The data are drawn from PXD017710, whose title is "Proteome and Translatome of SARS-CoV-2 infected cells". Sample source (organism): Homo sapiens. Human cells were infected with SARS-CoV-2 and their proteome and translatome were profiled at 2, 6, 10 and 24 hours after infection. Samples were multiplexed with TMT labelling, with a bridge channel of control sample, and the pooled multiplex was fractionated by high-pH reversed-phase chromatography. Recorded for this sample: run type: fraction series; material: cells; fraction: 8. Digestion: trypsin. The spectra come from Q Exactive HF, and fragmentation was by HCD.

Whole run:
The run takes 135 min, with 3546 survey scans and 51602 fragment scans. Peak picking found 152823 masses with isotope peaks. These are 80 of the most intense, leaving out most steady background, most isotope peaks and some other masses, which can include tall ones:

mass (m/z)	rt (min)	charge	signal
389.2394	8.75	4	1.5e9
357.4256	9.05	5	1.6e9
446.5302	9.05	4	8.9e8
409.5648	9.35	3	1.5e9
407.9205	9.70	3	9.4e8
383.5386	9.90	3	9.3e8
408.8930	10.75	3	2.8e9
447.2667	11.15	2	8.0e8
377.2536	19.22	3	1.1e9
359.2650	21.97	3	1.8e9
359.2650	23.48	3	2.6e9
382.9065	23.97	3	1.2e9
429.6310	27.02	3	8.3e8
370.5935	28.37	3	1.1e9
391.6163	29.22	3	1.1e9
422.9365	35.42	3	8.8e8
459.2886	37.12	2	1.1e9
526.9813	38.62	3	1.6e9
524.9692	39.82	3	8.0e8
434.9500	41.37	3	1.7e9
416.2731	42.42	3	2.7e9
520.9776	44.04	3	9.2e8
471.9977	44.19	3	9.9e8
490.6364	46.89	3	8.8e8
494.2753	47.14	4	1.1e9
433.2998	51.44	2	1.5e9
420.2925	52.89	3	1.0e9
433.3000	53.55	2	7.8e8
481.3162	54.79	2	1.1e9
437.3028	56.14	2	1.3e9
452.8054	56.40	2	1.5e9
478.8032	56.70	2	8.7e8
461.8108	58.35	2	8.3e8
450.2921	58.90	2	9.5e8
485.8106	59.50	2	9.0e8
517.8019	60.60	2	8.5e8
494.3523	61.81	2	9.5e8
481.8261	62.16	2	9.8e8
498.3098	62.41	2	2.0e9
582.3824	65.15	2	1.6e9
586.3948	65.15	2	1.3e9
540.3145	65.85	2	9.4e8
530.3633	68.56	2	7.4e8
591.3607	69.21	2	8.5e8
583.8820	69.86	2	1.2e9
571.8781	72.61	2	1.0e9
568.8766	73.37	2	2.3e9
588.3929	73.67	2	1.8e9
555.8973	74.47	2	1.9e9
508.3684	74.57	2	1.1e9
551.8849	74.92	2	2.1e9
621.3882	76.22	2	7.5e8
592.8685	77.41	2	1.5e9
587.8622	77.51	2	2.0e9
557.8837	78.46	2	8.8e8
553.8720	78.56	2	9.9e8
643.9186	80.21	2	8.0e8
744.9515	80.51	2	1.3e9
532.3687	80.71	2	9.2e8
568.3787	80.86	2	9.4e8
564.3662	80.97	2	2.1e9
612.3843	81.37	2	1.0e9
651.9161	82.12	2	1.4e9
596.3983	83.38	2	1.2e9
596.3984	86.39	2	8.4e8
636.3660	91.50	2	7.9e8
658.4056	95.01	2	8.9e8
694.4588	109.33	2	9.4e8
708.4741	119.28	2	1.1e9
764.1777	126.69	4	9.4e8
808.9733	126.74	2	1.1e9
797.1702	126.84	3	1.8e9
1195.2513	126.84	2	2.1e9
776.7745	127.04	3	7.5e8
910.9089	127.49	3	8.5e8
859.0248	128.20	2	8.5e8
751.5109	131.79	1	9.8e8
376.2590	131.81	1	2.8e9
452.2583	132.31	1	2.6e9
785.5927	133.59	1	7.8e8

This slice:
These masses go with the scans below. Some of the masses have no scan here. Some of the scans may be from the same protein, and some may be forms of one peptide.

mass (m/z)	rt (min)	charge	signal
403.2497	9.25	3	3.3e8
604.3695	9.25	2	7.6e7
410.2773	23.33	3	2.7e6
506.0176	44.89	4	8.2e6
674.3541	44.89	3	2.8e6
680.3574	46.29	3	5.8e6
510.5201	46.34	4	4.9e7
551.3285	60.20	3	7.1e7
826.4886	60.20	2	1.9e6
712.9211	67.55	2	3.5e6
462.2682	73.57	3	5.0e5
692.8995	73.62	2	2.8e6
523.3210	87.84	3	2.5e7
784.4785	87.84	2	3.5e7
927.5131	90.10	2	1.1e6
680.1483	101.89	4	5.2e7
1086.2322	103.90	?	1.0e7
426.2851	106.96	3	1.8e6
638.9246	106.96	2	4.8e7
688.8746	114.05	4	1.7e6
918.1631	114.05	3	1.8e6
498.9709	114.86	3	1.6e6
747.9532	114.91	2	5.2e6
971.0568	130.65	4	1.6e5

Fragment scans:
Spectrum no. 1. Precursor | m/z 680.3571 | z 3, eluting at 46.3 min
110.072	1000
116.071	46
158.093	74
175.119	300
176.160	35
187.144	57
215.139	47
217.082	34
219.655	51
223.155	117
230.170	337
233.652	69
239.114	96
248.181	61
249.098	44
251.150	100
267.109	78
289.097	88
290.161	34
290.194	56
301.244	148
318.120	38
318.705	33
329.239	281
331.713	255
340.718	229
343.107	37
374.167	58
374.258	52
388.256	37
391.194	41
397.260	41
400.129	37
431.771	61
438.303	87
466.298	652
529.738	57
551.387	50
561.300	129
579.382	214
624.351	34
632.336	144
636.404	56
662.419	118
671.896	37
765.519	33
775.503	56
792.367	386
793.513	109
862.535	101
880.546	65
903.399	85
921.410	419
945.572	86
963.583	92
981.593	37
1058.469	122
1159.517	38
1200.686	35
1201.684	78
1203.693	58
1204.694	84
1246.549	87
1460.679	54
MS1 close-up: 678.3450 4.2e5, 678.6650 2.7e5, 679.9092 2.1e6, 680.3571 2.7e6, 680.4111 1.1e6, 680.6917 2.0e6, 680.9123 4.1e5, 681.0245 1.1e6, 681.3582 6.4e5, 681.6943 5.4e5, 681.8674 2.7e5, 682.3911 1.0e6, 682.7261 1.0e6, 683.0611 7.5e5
Peak assignments: y1 +R at 175.119, y3 +SE at 391.194, y5 +GL at 561.300, y6 +A at 632.336, y7 +C(+57.02) at 792.367, y8 +E at 921.410, y9 +H at 1058.469, y9^2+ at 529.738, y10 +T at 1159.517, y11 +S at 1246.549, y13 +TL at 1460.679, b1 +(+229.16)-V at 329.239, b2 +H at 466.298, b2^2+ at 233.652, b3 +I at 579.382, b3^2+ at 290.194, b4^2+ +T at 340.718, b5 +L at 793.513, b5^2+ at 397.260, b6 +S at 880.546, b7 +T at 981.593, b9^2+ +HE at 624.351, y1-NH3 at 158.093, y3-NH3 at 374.167, y8-H2O at 903.399, b4-H2O at 662.419, b4-H2O^2+ at 331.713, b5-H2O at 775.503, b5-H2O^2+ at 388.256, b6-H2O at 862.535, b6-H2O^2+ at 431.771, b7-H2O at 963.583, a1 at 301.244, a2 at 438.303, a3 at 551.387, a5 at 765.519, int IT-CO at 187.144, int IT at 215.139, int SE at 217.082, int HI-CO at 223.155, int TH at 239.114, int HE-H2O at 249.098, int HI at 251.150, int HE at 267.109, int C(+57.02)AG at 289.097, imm. H at 110.072, tag ion at 230.170
Hits: {"(+229.16)-VHITLSTHEC(+57.02)AGLSER": "confident, 99%"}
Protein: Pterin-4-alpha-carbinolamine dehydratase (PCBD1, P61457)

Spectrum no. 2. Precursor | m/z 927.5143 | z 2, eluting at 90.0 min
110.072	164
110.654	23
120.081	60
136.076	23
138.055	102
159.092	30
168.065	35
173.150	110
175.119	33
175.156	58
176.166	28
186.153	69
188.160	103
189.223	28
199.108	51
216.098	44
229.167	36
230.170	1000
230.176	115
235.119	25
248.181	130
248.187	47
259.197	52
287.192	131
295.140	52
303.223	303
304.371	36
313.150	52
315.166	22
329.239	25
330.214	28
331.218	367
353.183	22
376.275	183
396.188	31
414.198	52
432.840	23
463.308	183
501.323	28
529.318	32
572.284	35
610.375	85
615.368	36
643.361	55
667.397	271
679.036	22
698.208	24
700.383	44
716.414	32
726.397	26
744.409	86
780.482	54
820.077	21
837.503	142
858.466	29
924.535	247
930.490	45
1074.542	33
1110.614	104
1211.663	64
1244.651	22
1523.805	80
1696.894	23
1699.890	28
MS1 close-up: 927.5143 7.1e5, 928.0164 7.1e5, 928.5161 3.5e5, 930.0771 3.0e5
Peak assignments: y1 +K(+229.16) at 376.275, y2 +S at 463.308, y3 +F at 610.375, y4 +G at 667.397, y5 +L at 780.482, y6 +G at 837.503, y7 +S at 924.535, y8 +W at 1110.614, y9 +T at 1211.663, y12 +PTN at 1523.805, b1 +(+229.16)-T at 331.218, b3 +PT at 529.318, b4 +N at 643.361, b5 +T at 744.409, b6 +W at 930.490, b8 +SG at 1074.542, b10 +LG at 1244.651, b5-H2O at 726.397, a1 at 303.223, a3 at 501.323, a4 at 615.368, a5 at 716.414, int PT at 199.108, int TN at 216.098, int PTN-H2O at 295.140, int PTN at 313.150, int SGLG at 315.166, int PTNT at 414.198, imm. F at 120.081, imm. W at 159.092, tag ion at 230.170
Hits: {"(+229.16)-TPTNTWSGLGFSK(+229.16)": "confident, 99%"}
Protein: Protein bicaudal C homolog 1 (BICC1, Q9H694)

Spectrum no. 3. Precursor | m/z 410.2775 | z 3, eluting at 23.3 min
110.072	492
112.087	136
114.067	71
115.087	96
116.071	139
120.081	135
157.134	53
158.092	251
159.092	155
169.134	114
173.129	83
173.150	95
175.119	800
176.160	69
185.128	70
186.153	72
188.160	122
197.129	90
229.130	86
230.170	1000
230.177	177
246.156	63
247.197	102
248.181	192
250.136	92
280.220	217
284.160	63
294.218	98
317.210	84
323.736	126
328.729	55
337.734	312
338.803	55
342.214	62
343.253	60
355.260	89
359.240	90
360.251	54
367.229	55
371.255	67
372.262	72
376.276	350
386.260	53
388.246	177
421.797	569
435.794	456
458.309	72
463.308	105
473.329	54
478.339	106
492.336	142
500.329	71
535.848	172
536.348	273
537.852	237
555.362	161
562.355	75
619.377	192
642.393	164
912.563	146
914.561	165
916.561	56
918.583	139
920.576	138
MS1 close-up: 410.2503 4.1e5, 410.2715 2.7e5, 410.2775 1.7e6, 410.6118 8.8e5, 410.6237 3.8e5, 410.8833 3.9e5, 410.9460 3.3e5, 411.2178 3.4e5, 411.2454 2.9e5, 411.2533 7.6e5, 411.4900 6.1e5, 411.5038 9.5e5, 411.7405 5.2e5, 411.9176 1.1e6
Peak assignments: y1 +R at 175.119, y2 +A at 246.156, y3 +L at 359.240, y4 +V at 458.309, y5 +P at 555.362, y6 +S at 642.393, b1^2+ +(+229.16)-K(+229.16) at 294.218, b2^2+ +S at 337.734, b3^2+ +P at 386.260, b4^2+ +V at 435.794, b5^2+ +L at 492.336, y1-NH3 at 158.092, y2-NH3 at 229.130, y3-NH3 at 342.214, b2-H2O^2+ at 328.729, int SPV at 284.160, imm. R-NH3 at 112.087, tag ion at 230.170
Hits: {"(+229.16)-K(+229.16)SPVLAR": "confident, 99%"}
Protein: Lethal(2) giant larvae protein homolog 1 (LLGL1, Q15334)

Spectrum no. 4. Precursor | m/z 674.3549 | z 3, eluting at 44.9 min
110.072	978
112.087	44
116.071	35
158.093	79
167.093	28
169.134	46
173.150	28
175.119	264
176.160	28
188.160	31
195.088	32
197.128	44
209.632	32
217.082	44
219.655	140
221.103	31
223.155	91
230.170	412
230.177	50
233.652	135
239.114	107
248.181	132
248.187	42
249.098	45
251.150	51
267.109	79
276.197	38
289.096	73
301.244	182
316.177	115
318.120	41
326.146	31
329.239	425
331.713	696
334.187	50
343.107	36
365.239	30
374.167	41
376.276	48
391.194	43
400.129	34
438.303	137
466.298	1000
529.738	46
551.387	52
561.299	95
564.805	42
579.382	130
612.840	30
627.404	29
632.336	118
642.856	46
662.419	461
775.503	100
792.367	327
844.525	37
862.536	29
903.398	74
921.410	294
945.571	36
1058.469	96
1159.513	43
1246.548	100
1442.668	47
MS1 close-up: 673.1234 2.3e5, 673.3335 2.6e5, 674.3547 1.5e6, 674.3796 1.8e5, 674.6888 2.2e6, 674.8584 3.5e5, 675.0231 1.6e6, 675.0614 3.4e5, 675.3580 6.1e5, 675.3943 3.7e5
Against scan 1, the neutral mass is about 18.01 Da lighter. The peaks in common include scan 1's y5, y6, y7, y8, y9, y9^2+, y10 and y11. Shifted by that mass, divided by the ion's charge: that scan's b4^2+ to 331.713, b5 to 775.503, b6 to 862.536, y13 to 1442.668.
Peak assignments: y1 +R at 175.119, y3 +SE at 391.194, y5 +GL at 561.299, y6 +A at 632.336, y7 +C(+57.02) at 792.367, y8 +E at 921.410, y9 +H at 1058.469, y9^2+ at 529.738, y10 +T at 1159.513, y11 +S at 1246.548, y13 +T(-18.01)L at 1442.668, b1 +(+229.16)-V at 329.239, b2 +H at 466.298, b2^2+ at 233.652, b3 +I at 579.382, b4 +T(-18.01) at 662.419, b4^2+ at 331.713, b5 +L at 775.503, b6 +S at 862.536, y1-NH3 at 158.093, y3-NH3 at 374.167, y8-H2O at 903.398, b6-H2O at 844.525, b7-H2O at 945.571, a1 at 301.244, a2 at 438.303, a3 at 551.387, int IT(-18.01)-CO at 169.134, int IT(-18.01) at 197.128, int SE at 217.082, int TH-H2O at 221.103, int HI-CO at 223.155, int TH at 239.114, int HE-H2O at 249.098, int HI at 251.150, int HE at 267.109, int C(+57.02)AG at 289.096, int HIT(-18.01)-H2O at 316.177, int STH at 326.146, int HIT(-18.01) at 334.187, imm. H at 110.072, imm. R-NH3 at 112.087, tag ion at 230.170
Hits: {"(+229.16)-VHIT(-18.01)LSTHEC(+57.02)AGLSER": "probable, 90%"}
Protein: Pterin-4-alpha-carbinolamine dehydratase (PCBD1, P61457)

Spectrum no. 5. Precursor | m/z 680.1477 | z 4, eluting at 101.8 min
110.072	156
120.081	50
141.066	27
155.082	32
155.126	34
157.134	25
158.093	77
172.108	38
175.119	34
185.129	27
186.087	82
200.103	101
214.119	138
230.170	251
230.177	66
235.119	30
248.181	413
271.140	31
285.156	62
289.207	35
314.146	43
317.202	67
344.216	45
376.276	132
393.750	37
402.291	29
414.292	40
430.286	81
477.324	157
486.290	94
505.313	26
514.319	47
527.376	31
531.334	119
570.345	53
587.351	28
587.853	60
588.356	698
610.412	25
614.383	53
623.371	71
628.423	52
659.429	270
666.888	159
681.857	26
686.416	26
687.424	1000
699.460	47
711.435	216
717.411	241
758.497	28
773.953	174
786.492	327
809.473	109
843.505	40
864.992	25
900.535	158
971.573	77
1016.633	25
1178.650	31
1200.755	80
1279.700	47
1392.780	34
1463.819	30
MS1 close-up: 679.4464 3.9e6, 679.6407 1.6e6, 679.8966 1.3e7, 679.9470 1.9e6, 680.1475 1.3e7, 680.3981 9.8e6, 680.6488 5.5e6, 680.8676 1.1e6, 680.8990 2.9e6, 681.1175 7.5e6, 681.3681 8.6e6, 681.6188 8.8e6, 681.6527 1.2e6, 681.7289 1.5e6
Peak assignments: y1 +R at 175.119, y7^2+ at 393.750, y8 +G at 843.505, b2 +(+229.16)-AL at 414.292, b3 +L at 527.376, b4 +T at 628.423, b5 +A at 699.460, y1-NH3 at 158.093, b4-H2O at 610.412, imm. H at 110.072, tag ion at 230.170
Hits: {"(+229.16)-ALLTAVTSQHIEIHEGTVLQAVR isolated at M+2": "likely, 65%"}
Protein: Brefeldin A-inhibited guanine nucleotide-exchange protein 1 (ARFGEF1, Q9Y6D6), if the peptide is right

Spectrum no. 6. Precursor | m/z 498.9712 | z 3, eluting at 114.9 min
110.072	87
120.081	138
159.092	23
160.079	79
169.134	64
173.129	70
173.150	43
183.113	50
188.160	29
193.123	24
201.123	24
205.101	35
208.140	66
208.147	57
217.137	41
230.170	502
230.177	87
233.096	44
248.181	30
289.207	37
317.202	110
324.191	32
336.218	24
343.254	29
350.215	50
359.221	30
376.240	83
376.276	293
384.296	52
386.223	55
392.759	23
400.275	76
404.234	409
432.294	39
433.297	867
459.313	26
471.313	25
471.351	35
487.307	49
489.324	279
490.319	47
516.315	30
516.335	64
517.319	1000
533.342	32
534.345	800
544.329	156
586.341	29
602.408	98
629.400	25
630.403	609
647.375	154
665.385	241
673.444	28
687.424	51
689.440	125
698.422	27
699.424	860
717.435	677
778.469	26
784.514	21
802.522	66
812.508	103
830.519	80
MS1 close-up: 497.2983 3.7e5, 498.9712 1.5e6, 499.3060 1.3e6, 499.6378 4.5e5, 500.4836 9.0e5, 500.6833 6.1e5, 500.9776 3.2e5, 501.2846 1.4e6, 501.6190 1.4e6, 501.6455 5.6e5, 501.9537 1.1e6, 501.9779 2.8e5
Peak assignments: y1 +K(+229.16) at 376.276, y2 +G at 433.297, y3 +T at 534.345, y4 +M at 665.385, y5 +L at 778.469, b1 +(+229.16)-S at 317.202, b2 +S at 404.234, b3 +L at 517.319, b4 +L at 630.403, b5 +S at 717.435, b6 +L at 830.519, y3-H2O at 516.335, y4-H2O at 647.375, y4-H2O^2+ at 324.191, b2-H2O at 386.223, b5-H2O at 699.424, b6-H2O at 812.508, a1 at 289.207, a2 at 376.240, a3 at 489.324, a4 at 602.408, a5 at 689.440, a6 at 802.522, int SL-CO at 173.129, int SL-H2O at 183.113, int SL at 201.123, int MT-CO at 205.101, int MT at 233.096, tag ion at 230.170
Hits: {"(+229.16)-SSLLSLMTGK(+229.16)": "confident, 99%"}
Protein: Rab11 family-interacting protein 1 (RAB11FIP1, Q6WKZ4)

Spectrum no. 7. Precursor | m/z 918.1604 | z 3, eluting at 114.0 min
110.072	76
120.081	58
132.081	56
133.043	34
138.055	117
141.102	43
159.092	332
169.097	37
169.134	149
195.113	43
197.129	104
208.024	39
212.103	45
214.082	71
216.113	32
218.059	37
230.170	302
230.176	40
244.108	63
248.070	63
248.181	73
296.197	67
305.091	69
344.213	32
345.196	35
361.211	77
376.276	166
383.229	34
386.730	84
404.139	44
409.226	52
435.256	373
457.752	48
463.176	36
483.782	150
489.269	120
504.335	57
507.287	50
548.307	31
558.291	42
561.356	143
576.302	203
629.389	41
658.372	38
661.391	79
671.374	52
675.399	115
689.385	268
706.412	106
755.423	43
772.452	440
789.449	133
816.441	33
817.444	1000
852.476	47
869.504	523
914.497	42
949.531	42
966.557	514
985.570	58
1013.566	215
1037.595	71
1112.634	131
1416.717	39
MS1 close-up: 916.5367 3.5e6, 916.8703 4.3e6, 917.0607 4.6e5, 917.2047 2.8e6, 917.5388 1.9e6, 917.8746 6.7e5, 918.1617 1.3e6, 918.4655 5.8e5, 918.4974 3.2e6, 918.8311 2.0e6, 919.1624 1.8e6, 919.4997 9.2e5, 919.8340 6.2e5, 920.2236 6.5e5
Peak assignments: y1 +K(+229.16) at 376.276, y2 +Q at 504.335, y3 +G at 561.356, y4 +N at 675.399, y5 +P at 772.452, y5^2+ at 386.730, y6 +P at 869.504, y6^2+ at 435.256, y7 +P at 966.557, y7^2+ at 483.782, y8 +A at 1037.595, b1 +(+229.16)-M at 361.211, b2 +Q at 489.269, b3 +S at 576.302, b4 +L at 689.385, b5 +Q at 817.444, b6 +P at 914.497, b7 +V at 1013.566, b8 +V at 1112.634, b11 +SC(+57.02)G at 1416.717, y4-NH3 at 658.372, y5-NH3 at 755.423, y6-NH3 at 852.476, y7-NH3 at 949.531, b3-H2O at 558.291, b4-H2O at 671.374, a3 at 548.307, a4 at 661.391, a5 at 789.449, a7 at 985.570, int AP-CO at 141.102, int AP at 169.097, int PV-CO at 169.134, int PP at 195.113, int PV at 197.129, int PN at 212.103, int GW-CO at 216.113, int C(+57.02)G at 218.059, int GW at 244.108, int SC(+57.02) at 248.070, int PVV at 296.197, int SC(+57.02)G at 305.091, int PVVS at 383.229, int C(+57.02)GW at 404.139, imm. C(cam) at 133.043, imm. W at 159.092, tag ion at 230.170
Hits: {"(+229.16)-MQSLQPVVSC(+57.02)GWLAPPPNGQK(+229.16)": "confident, 99%"}
Protein: Sushi domain-containing protein 2 (SUSD2, Q9UGT4)

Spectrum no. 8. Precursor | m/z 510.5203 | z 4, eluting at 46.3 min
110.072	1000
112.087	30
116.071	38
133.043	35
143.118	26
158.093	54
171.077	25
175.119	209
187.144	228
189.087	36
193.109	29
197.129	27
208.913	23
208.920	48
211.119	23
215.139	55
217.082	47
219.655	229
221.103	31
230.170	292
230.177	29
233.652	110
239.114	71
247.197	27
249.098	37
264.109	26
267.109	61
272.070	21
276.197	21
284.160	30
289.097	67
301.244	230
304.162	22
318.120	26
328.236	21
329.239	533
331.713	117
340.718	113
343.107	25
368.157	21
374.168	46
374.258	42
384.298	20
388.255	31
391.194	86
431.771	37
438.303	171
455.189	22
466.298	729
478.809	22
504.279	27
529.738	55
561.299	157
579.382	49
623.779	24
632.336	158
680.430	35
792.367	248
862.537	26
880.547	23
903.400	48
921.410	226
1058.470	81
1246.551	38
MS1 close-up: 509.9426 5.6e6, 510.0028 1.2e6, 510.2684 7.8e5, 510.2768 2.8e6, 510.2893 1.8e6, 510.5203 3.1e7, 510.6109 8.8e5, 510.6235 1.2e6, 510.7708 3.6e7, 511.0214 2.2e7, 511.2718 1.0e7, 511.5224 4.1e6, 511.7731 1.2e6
Same neutral mass as scan 1, in a different charge state and at about the same time. Shared peaks include that scan's y3, y5, y6, y7, y8, y9, y9^2+ and y11.
Peak assignments: y1 +R at 175.119, y2 +E at 304.162, y3 +S at 391.194, y4 +L at 504.279, y5 +G at 561.299, y6 +A at 632.336, y7 +C(+57.02) at 792.367, y8 +E at 921.410, y9 +H at 1058.470, y9^2+ at 529.738, y11 +ST at 1246.551, y11^2+ at 623.779, b1 +(+229.16)-V at 329.239, b2 +H at 466.298, b2^2+ at 233.652, b3 +I at 579.382, b4 +T at 680.430, b4^2+ at 340.718, b6 +LS at 880.547, y1-NH3 at 158.093, y3-NH3 at 374.168, y8-H2O at 903.400, b4-H2O^2+ at 331.713, b5-H2O^2+ at 388.255, b6-H2O at 862.537, b6-H2O^2+ at 431.771, a1 at 301.244, a2 at 438.303, int ST-H2O at 171.077, int IT-CO at 187.144, int ST at 189.087, int IT-H2O at 197.129, int TH-CO at 211.119, int IT at 215.139, int SE at 217.082, int TH-H2O at 221.103, int TH at 239.114, int HE-H2O at 249.098, int HE at 267.109, int C(+57.02)AG at 289.097, int THE at 368.157, int STHE at 455.189, imm. H at 110.072, imm. R-NH3 at 112.087, imm. C(cam) at 133.043, tag ion at 230.170
Hits: {"(+229.16)-VHITLSTHEC(+57.02)AGLSER": "confident, 99%"}
Protein: Pterin-4-alpha-carbinolamine dehydratase (PCBD1, P61457)

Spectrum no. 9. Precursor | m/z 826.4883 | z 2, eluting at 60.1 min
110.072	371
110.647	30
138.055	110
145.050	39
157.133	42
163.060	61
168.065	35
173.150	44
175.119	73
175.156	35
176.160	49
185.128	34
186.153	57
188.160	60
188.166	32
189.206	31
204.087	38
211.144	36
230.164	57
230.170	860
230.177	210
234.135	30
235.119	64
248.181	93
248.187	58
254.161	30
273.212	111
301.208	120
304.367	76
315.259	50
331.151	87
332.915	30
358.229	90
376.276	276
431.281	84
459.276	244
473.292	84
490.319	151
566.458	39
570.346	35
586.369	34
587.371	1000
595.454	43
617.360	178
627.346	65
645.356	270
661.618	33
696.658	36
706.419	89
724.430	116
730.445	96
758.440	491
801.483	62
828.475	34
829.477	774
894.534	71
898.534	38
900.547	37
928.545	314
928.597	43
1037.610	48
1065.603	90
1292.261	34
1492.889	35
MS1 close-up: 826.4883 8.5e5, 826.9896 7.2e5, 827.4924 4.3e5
Peak assignments: y1 +K(+229.16) at 376.276, y2 +N at 490.319, y3 +P at 587.371, y4 +H at 724.430, y6 +AV at 894.534, b1 +(+229.16)-A at 301.208, b2 +G at 358.229, b3 +T at 459.276, b4 +W at 645.356, b5 +L at 758.440, b6 +A at 829.477, b7 +V at 928.545, b8 +H at 1065.603, y2-NH3 at 473.292, y3-NH3 at 570.346, y4-H2O at 706.419, b4-H2O at 627.346, a1 at 273.212, a3 at 431.281, a4 at 617.360, a5 at 730.445, a6 at 801.483, a7 at 900.547, a8 at 1037.610, int LA-CO at 157.133, int LA at 185.128, int HP at 235.119, imm. H at 110.072, tag ion at 230.170
Hits: {"(+229.16)-AGTWLAVHPNK(+229.16)": "confident, 99%"}
Protein: Sushi domain-containing protein 2 (SUSD2, Q9UGT4)

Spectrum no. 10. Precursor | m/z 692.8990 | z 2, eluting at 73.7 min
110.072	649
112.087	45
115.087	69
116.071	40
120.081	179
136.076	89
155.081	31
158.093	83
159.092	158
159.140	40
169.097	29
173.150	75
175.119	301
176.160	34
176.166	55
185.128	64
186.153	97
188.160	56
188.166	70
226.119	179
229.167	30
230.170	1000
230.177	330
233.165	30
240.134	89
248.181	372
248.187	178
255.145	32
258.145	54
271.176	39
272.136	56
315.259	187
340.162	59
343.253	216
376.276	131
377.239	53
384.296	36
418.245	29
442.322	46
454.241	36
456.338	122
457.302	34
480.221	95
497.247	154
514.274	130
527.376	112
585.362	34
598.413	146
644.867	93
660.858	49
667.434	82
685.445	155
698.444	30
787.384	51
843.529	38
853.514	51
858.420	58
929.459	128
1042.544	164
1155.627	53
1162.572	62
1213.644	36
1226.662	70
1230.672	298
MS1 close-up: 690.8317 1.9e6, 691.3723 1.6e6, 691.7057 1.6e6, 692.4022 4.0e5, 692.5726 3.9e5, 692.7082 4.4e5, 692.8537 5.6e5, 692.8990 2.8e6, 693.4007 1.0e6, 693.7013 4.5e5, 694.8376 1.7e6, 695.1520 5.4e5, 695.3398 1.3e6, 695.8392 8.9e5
Peak assignments: y1 +R at 175.119, y4 +PQN at 514.274, y6 +SW at 787.384, y7 +A at 858.420, y8 +A at 929.459, y9 +L at 1042.544, b1 +(+229.16)-I at 343.253, b2 +L at 456.338, b3 +A at 527.376, b4 +A at 598.413, b5 +S at 685.445, y1-NH3 at 158.093, y2-NH3 at 272.136, y4-NH3 at 497.247, b5-H2O at 667.434, b6-H2O at 853.514, a1 at 315.259, int PQN at 340.162, imm. R-NH3 at 112.087, imm. W at 159.092, tag ion at 230.170
Hits: {"(+229.16)-ILAASWPQNR": "confident, 99%"}
Protein: DNA repair protein complementing XP-C cells (XPC, Q01831)

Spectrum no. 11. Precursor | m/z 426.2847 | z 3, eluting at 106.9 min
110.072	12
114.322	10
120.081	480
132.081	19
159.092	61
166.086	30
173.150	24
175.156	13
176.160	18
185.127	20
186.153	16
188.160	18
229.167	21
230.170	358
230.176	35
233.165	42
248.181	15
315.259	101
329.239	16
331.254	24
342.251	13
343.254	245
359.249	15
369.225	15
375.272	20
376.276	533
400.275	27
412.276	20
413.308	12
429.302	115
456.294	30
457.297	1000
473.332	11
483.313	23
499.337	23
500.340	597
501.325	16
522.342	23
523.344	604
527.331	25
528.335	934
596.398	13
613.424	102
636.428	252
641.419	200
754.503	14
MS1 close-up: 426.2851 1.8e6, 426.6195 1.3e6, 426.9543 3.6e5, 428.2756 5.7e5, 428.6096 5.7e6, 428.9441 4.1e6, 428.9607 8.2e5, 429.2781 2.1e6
Peak assignments: y1 +K(+229.16) at 376.276, y2 +F at 523.344, y3 +L at 636.428, b1 +(+229.16)-L at 343.254, b2 +N at 457.297, b3 +A at 528.335, b4 +I at 641.419, b5 +L at 754.503, y1-NH3 at 359.249, a1 at 315.259, a2 at 429.302, a3 at 500.340, a4 at 613.424, int AI at 185.127, imm. F at 120.081, tag ion at 230.170
Hits: {"(+229.16)-LNAILFK(+229.16)": "confident, 99%"}
Protein: Protein diaphanous homolog 1 (DIAPH1, O60610)

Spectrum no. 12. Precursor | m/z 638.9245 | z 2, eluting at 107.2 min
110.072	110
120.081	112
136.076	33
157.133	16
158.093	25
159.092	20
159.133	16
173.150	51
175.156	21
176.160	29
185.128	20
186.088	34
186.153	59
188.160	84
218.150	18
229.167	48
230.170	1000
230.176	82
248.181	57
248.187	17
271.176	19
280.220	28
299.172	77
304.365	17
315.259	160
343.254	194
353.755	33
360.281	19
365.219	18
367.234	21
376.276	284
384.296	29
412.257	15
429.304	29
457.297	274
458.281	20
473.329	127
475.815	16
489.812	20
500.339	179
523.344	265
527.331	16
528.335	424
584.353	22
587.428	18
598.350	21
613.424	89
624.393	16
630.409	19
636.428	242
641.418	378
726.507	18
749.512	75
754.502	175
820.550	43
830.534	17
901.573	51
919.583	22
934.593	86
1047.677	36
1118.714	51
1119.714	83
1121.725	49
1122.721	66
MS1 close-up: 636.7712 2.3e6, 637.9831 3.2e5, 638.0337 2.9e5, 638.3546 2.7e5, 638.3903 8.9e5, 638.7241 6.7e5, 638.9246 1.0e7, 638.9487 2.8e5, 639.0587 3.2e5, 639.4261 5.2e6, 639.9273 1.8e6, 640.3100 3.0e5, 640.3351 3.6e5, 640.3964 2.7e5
The same neutral mass as scan 11, at another charge and at about the same time. The peaks in common include scan 11's b1, b2, b3, b4, b5, y1, y2 and y3.
Peak assignments: y1 +K(+229.16) at 376.276, y2 +F at 523.344, y3 +L at 636.428, y4 +I at 749.512, y5 +A at 820.550, y6 +N at 934.593, b1 +(+229.16)-L at 343.254, b2 +N at 457.297, b3 +A at 528.335, b4 +I at 641.418, b5 +L at 754.502, b6 +F at 901.573, b4-NH3 at 624.393, a1 at 315.259, a2 at 429.304, a3 at 500.339, a4 at 613.424, a5 at 726.507, prec-NH3^2+ at 630.409, int AI-CO at 157.133, int NA-CO at 158.093, int AI at 185.128, int NA at 186.088, int NAI at 299.172, int NAIL at 412.257, imm. F at 120.081, tag ion at 230.170
Hits: {"(+229.16)-LNAILFK(+229.16)": "confident, 99%"}
Protein: Protein diaphanous homolog 1 (DIAPH1, O60610)

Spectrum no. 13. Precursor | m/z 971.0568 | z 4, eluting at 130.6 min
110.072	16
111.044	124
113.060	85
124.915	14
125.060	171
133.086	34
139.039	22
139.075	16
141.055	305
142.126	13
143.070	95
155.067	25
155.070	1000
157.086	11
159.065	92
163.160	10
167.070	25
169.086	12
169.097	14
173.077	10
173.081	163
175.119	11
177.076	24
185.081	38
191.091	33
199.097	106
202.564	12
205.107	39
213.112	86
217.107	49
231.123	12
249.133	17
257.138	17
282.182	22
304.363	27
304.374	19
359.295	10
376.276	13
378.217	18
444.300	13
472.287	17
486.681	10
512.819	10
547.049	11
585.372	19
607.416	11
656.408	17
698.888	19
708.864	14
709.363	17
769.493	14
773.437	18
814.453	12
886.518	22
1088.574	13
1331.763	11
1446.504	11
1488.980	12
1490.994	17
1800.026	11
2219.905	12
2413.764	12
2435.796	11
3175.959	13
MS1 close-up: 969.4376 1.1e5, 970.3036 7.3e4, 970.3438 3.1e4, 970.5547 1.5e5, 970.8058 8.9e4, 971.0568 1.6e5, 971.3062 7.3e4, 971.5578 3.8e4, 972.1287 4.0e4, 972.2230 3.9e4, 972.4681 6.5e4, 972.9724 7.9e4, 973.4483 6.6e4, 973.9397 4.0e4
Peak assignments: y1 +R at 175.119, y4 +PSL at 472.287, y5 +L at 585.372, y6 +A at 656.408, y7 +I at 769.493, y14 at 1488.980, b2 +(+229.16)-LT at 444.300, b5 +NTN at 773.437, b6 +I at 886.518, b8 +SD at 1088.574
Hits: {"(+229.16)-LTNTNISDAQEMETVWTILPAIILVLIALPSLR isolated at M+3": "probable, 90%"}
Protein: Cytochrome c oxidase subunit 2 (MT-CO2, P00403)

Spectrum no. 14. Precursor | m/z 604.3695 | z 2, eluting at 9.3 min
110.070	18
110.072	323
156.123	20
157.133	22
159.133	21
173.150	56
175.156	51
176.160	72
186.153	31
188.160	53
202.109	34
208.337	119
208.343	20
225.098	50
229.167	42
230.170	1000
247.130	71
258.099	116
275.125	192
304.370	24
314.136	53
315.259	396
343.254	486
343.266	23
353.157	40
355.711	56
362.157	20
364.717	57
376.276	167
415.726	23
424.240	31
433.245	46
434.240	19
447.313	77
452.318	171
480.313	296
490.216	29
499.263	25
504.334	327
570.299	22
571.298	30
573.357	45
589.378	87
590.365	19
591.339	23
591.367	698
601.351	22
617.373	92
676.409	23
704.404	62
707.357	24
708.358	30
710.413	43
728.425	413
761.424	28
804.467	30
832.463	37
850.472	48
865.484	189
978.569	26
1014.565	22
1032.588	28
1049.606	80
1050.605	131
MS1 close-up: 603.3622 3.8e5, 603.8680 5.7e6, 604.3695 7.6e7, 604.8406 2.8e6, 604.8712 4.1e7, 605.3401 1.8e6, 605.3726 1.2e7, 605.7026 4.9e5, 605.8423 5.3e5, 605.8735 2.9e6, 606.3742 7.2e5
Peak assignments: y1 +K(+229.16) at 376.276, y2 +A at 447.313, y3 +G at 504.334, y4 +S at 591.367, y5 +H at 728.425, y5^2+ at 364.717, y6 +H at 865.484, y6^2+ at 433.245, b1 +(+229.16)-I at 343.254, b2 +H at 480.313, b3 +H at 617.373, b4 +S at 704.404, b5 +G at 761.424, b6 +A at 832.463, y4-H2O at 573.357, y5-H2O at 710.413, y5-H2O^2+ at 355.711, y6-H2O^2+ at 424.240, a1 at 315.259, a2 at 452.318, a3 at 589.378, a4 at 676.409, a6 at 804.467, int HS at 225.098, int HH-CO at 247.130, int HH at 275.125, int HSGA at 353.157, int HHS at 362.157, imm. H at 110.072, tag ion at 230.170
Hits: {"(+229.16)-IHHSGAK(+229.16)": "confident, 99%"}
Protein: T-complex protein 1 subunit eta (CCT7, Q99832)

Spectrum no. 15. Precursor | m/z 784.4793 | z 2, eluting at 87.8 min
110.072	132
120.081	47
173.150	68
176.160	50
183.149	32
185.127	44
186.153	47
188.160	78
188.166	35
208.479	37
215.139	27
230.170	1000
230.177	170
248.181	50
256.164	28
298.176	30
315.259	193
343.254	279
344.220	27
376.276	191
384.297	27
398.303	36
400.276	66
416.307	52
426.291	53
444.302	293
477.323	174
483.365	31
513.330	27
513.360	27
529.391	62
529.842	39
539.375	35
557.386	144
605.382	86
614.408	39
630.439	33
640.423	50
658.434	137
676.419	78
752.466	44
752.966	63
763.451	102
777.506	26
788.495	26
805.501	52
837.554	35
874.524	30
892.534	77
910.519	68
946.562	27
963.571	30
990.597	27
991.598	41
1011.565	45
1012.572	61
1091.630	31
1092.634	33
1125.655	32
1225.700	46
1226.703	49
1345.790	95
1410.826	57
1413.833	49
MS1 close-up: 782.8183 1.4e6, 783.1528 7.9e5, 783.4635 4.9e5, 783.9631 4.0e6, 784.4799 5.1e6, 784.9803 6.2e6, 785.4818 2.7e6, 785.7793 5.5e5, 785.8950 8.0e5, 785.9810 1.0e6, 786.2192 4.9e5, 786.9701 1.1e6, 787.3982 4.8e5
Peak assignments: y1 +K(+229.16) at 376.276, y2 +T at 477.323, y3 +Q at 605.382, y4 +A at 676.419, y5 +S at 763.451, y6 +F at 910.519, y7 +T at 1011.565, y9 +TL at 1225.700, b1 +(+229.16)-L at 343.254, b2 +T at 444.302, b3 +L at 557.386, b4 +T at 658.434, b5 +F at 805.501, b6 +S at 892.534, b7 +A at 963.571, b8 +Q at 1091.630, b2-H2O at 426.291, b3-H2O at 539.375, b4-H2O at 640.423, b6-H2O at 874.524, a1 at 315.259, a2 at 416.307, a3 at 529.391, a4 at 630.439, a5 at 777.506, int TL at 215.139, imm. F at 120.081, tag ion at 230.170, b8 M+1 at 1092.634, y9 M+1 at 1226.703
Hits: {"(+229.16)-LTLTFSAQTK(+229.16)": "confident, 99%"}
Protein: Protein diaphanous homolog 1 (DIAPH1, O60610)

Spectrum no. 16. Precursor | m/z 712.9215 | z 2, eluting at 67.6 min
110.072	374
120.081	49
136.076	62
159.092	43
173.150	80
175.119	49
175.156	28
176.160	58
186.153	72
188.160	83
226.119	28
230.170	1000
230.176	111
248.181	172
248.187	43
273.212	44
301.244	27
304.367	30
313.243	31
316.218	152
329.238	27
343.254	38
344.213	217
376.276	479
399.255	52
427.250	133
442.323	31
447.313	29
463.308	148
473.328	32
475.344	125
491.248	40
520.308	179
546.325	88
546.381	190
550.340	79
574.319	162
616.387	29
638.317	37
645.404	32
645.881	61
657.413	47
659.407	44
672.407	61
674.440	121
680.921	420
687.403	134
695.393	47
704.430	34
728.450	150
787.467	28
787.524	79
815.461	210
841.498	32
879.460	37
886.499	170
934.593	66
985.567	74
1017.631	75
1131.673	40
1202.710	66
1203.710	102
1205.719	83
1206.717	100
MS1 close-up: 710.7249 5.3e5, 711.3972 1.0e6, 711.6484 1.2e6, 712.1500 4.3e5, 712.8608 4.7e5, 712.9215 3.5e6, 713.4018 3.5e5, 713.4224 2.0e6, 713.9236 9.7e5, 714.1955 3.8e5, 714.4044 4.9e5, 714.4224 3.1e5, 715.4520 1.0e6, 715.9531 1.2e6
Peak assignments: y1 +K(+229.16) at 376.276, y2 +V at 475.344, y3 +A at 546.381, y4 +Q at 674.440, y5 +L at 787.524, y6 +F at 934.593, b1 +(+229.16)-N at 344.213, b2 +M(+15.99) at 491.248, b3 +F at 638.317, b5 +LQ at 879.460, y4-NH3 at 657.413, y7-CH4SO at 1017.631, b2-CH4SO at 427.250, b3-CH4SO at 574.319, b4-CH4SO at 687.403, b5-CH4SO at 815.461, b6-CH4SO at 886.499, b7-CH4SO at 985.567, a1 at 316.218, prec-CH4SO^2+ at 680.921, imm. F at 120.081, tag ion at 230.170
Hits: {"(+229.16)-NM(+15.99)FLQAVK(+229.16)": "confident, 99%"}
Protein: Protein diaphanous homolog 1 (DIAPH1, O60610)

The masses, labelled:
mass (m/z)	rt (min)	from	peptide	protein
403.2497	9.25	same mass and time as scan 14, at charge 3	(+229.16)-IHHSGAK(+229.16)	CCT7
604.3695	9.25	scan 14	(+229.16)-IHHSGAK(+229.16)	CCT7
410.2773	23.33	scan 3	(+229.16)-K(+229.16)SPVLAR	LLGL1
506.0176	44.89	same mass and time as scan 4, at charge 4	(+229.16)-VHIT(-18.01)LSTHEC(+57.02)AGLSER	PCBD1
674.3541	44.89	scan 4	(+229.16)-VHIT(-18.01)LSTHEC(+57.02)AGLSER	PCBD1
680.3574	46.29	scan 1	(+229.16)-VHITLSTHEC(+57.02)AGLSER	PCBD1
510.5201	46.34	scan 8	(+229.16)-VHITLSTHEC(+57.02)AGLSER	PCBD1
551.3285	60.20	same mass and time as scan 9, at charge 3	(+229.16)-AGTWLAVHPNK(+229.16)	SUSD2
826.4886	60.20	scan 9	(+229.16)-AGTWLAVHPNK(+229.16)	SUSD2
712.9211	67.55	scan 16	(+229.16)-NM(+15.99)FLQAVK(+229.16)	DIAPH1
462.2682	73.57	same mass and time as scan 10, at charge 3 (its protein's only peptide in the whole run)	(+229.16)-ILAASWPQNR	XPC (rests on one peptide)
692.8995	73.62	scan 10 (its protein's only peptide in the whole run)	(+229.16)-ILAASWPQNR	XPC (rests on one peptide)
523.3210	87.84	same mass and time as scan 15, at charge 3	(+229.16)-LTLTFSAQTK(+229.16)	DIAPH1
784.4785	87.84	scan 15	(+229.16)-LTLTFSAQTK(+229.16)	DIAPH1
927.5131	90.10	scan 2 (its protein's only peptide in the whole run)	(+229.16)-TPTNTWSGLGFSK(+229.16)	BICC1 (rests on one peptide)
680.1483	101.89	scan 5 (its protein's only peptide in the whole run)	(+229.16)-ALLTAVTSQHIEIHEGTVLQAVR isolated at M+2 (uncertain)	ARFGEF1, if the peptide is right (rests on one peptide)
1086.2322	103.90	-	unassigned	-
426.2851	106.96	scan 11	(+229.16)-LNAILFK(+229.16)	DIAPH1
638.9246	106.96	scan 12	(+229.16)-LNAILFK(+229.16)	DIAPH1
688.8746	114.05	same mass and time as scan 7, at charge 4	(+229.16)-MQSLQPVVSC(+57.02)GWLAPPPNGQK(+229.16)	SUSD2
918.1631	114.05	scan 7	(+229.16)-MQSLQPVVSC(+57.02)GWLAPPPNGQK(+229.16)	SUSD2
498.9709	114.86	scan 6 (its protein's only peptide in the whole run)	(+229.16)-SSLLSLMTGK(+229.16)	RAB11FIP1 (rests on one peptide)
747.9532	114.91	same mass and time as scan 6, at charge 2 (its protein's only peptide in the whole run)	(+229.16)-SSLLSLMTGK(+229.16)	RAB11FIP1 (rests on one peptide)
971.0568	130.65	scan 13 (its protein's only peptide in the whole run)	(+229.16)-LTNTNISDAQEMETVWTILPAIILVLIALPSLR isolated at M+3	MT-CO2 (rests on one peptide)

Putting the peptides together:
- Scans 7 and 9: 2 peptides of Sushi domain-containing protein 2 (SUSD2, Q9UGT4). These scans cover residues 141-151 and 716-736 of its 822 residues.
- Scans 11, 12, 15 and 16: 3 peptides of Protein diaphanous homolog 1 (DIAPH1, O60610). These scans cover residues 815-824, 937-943 and 1143-1150 of its 1272 residues.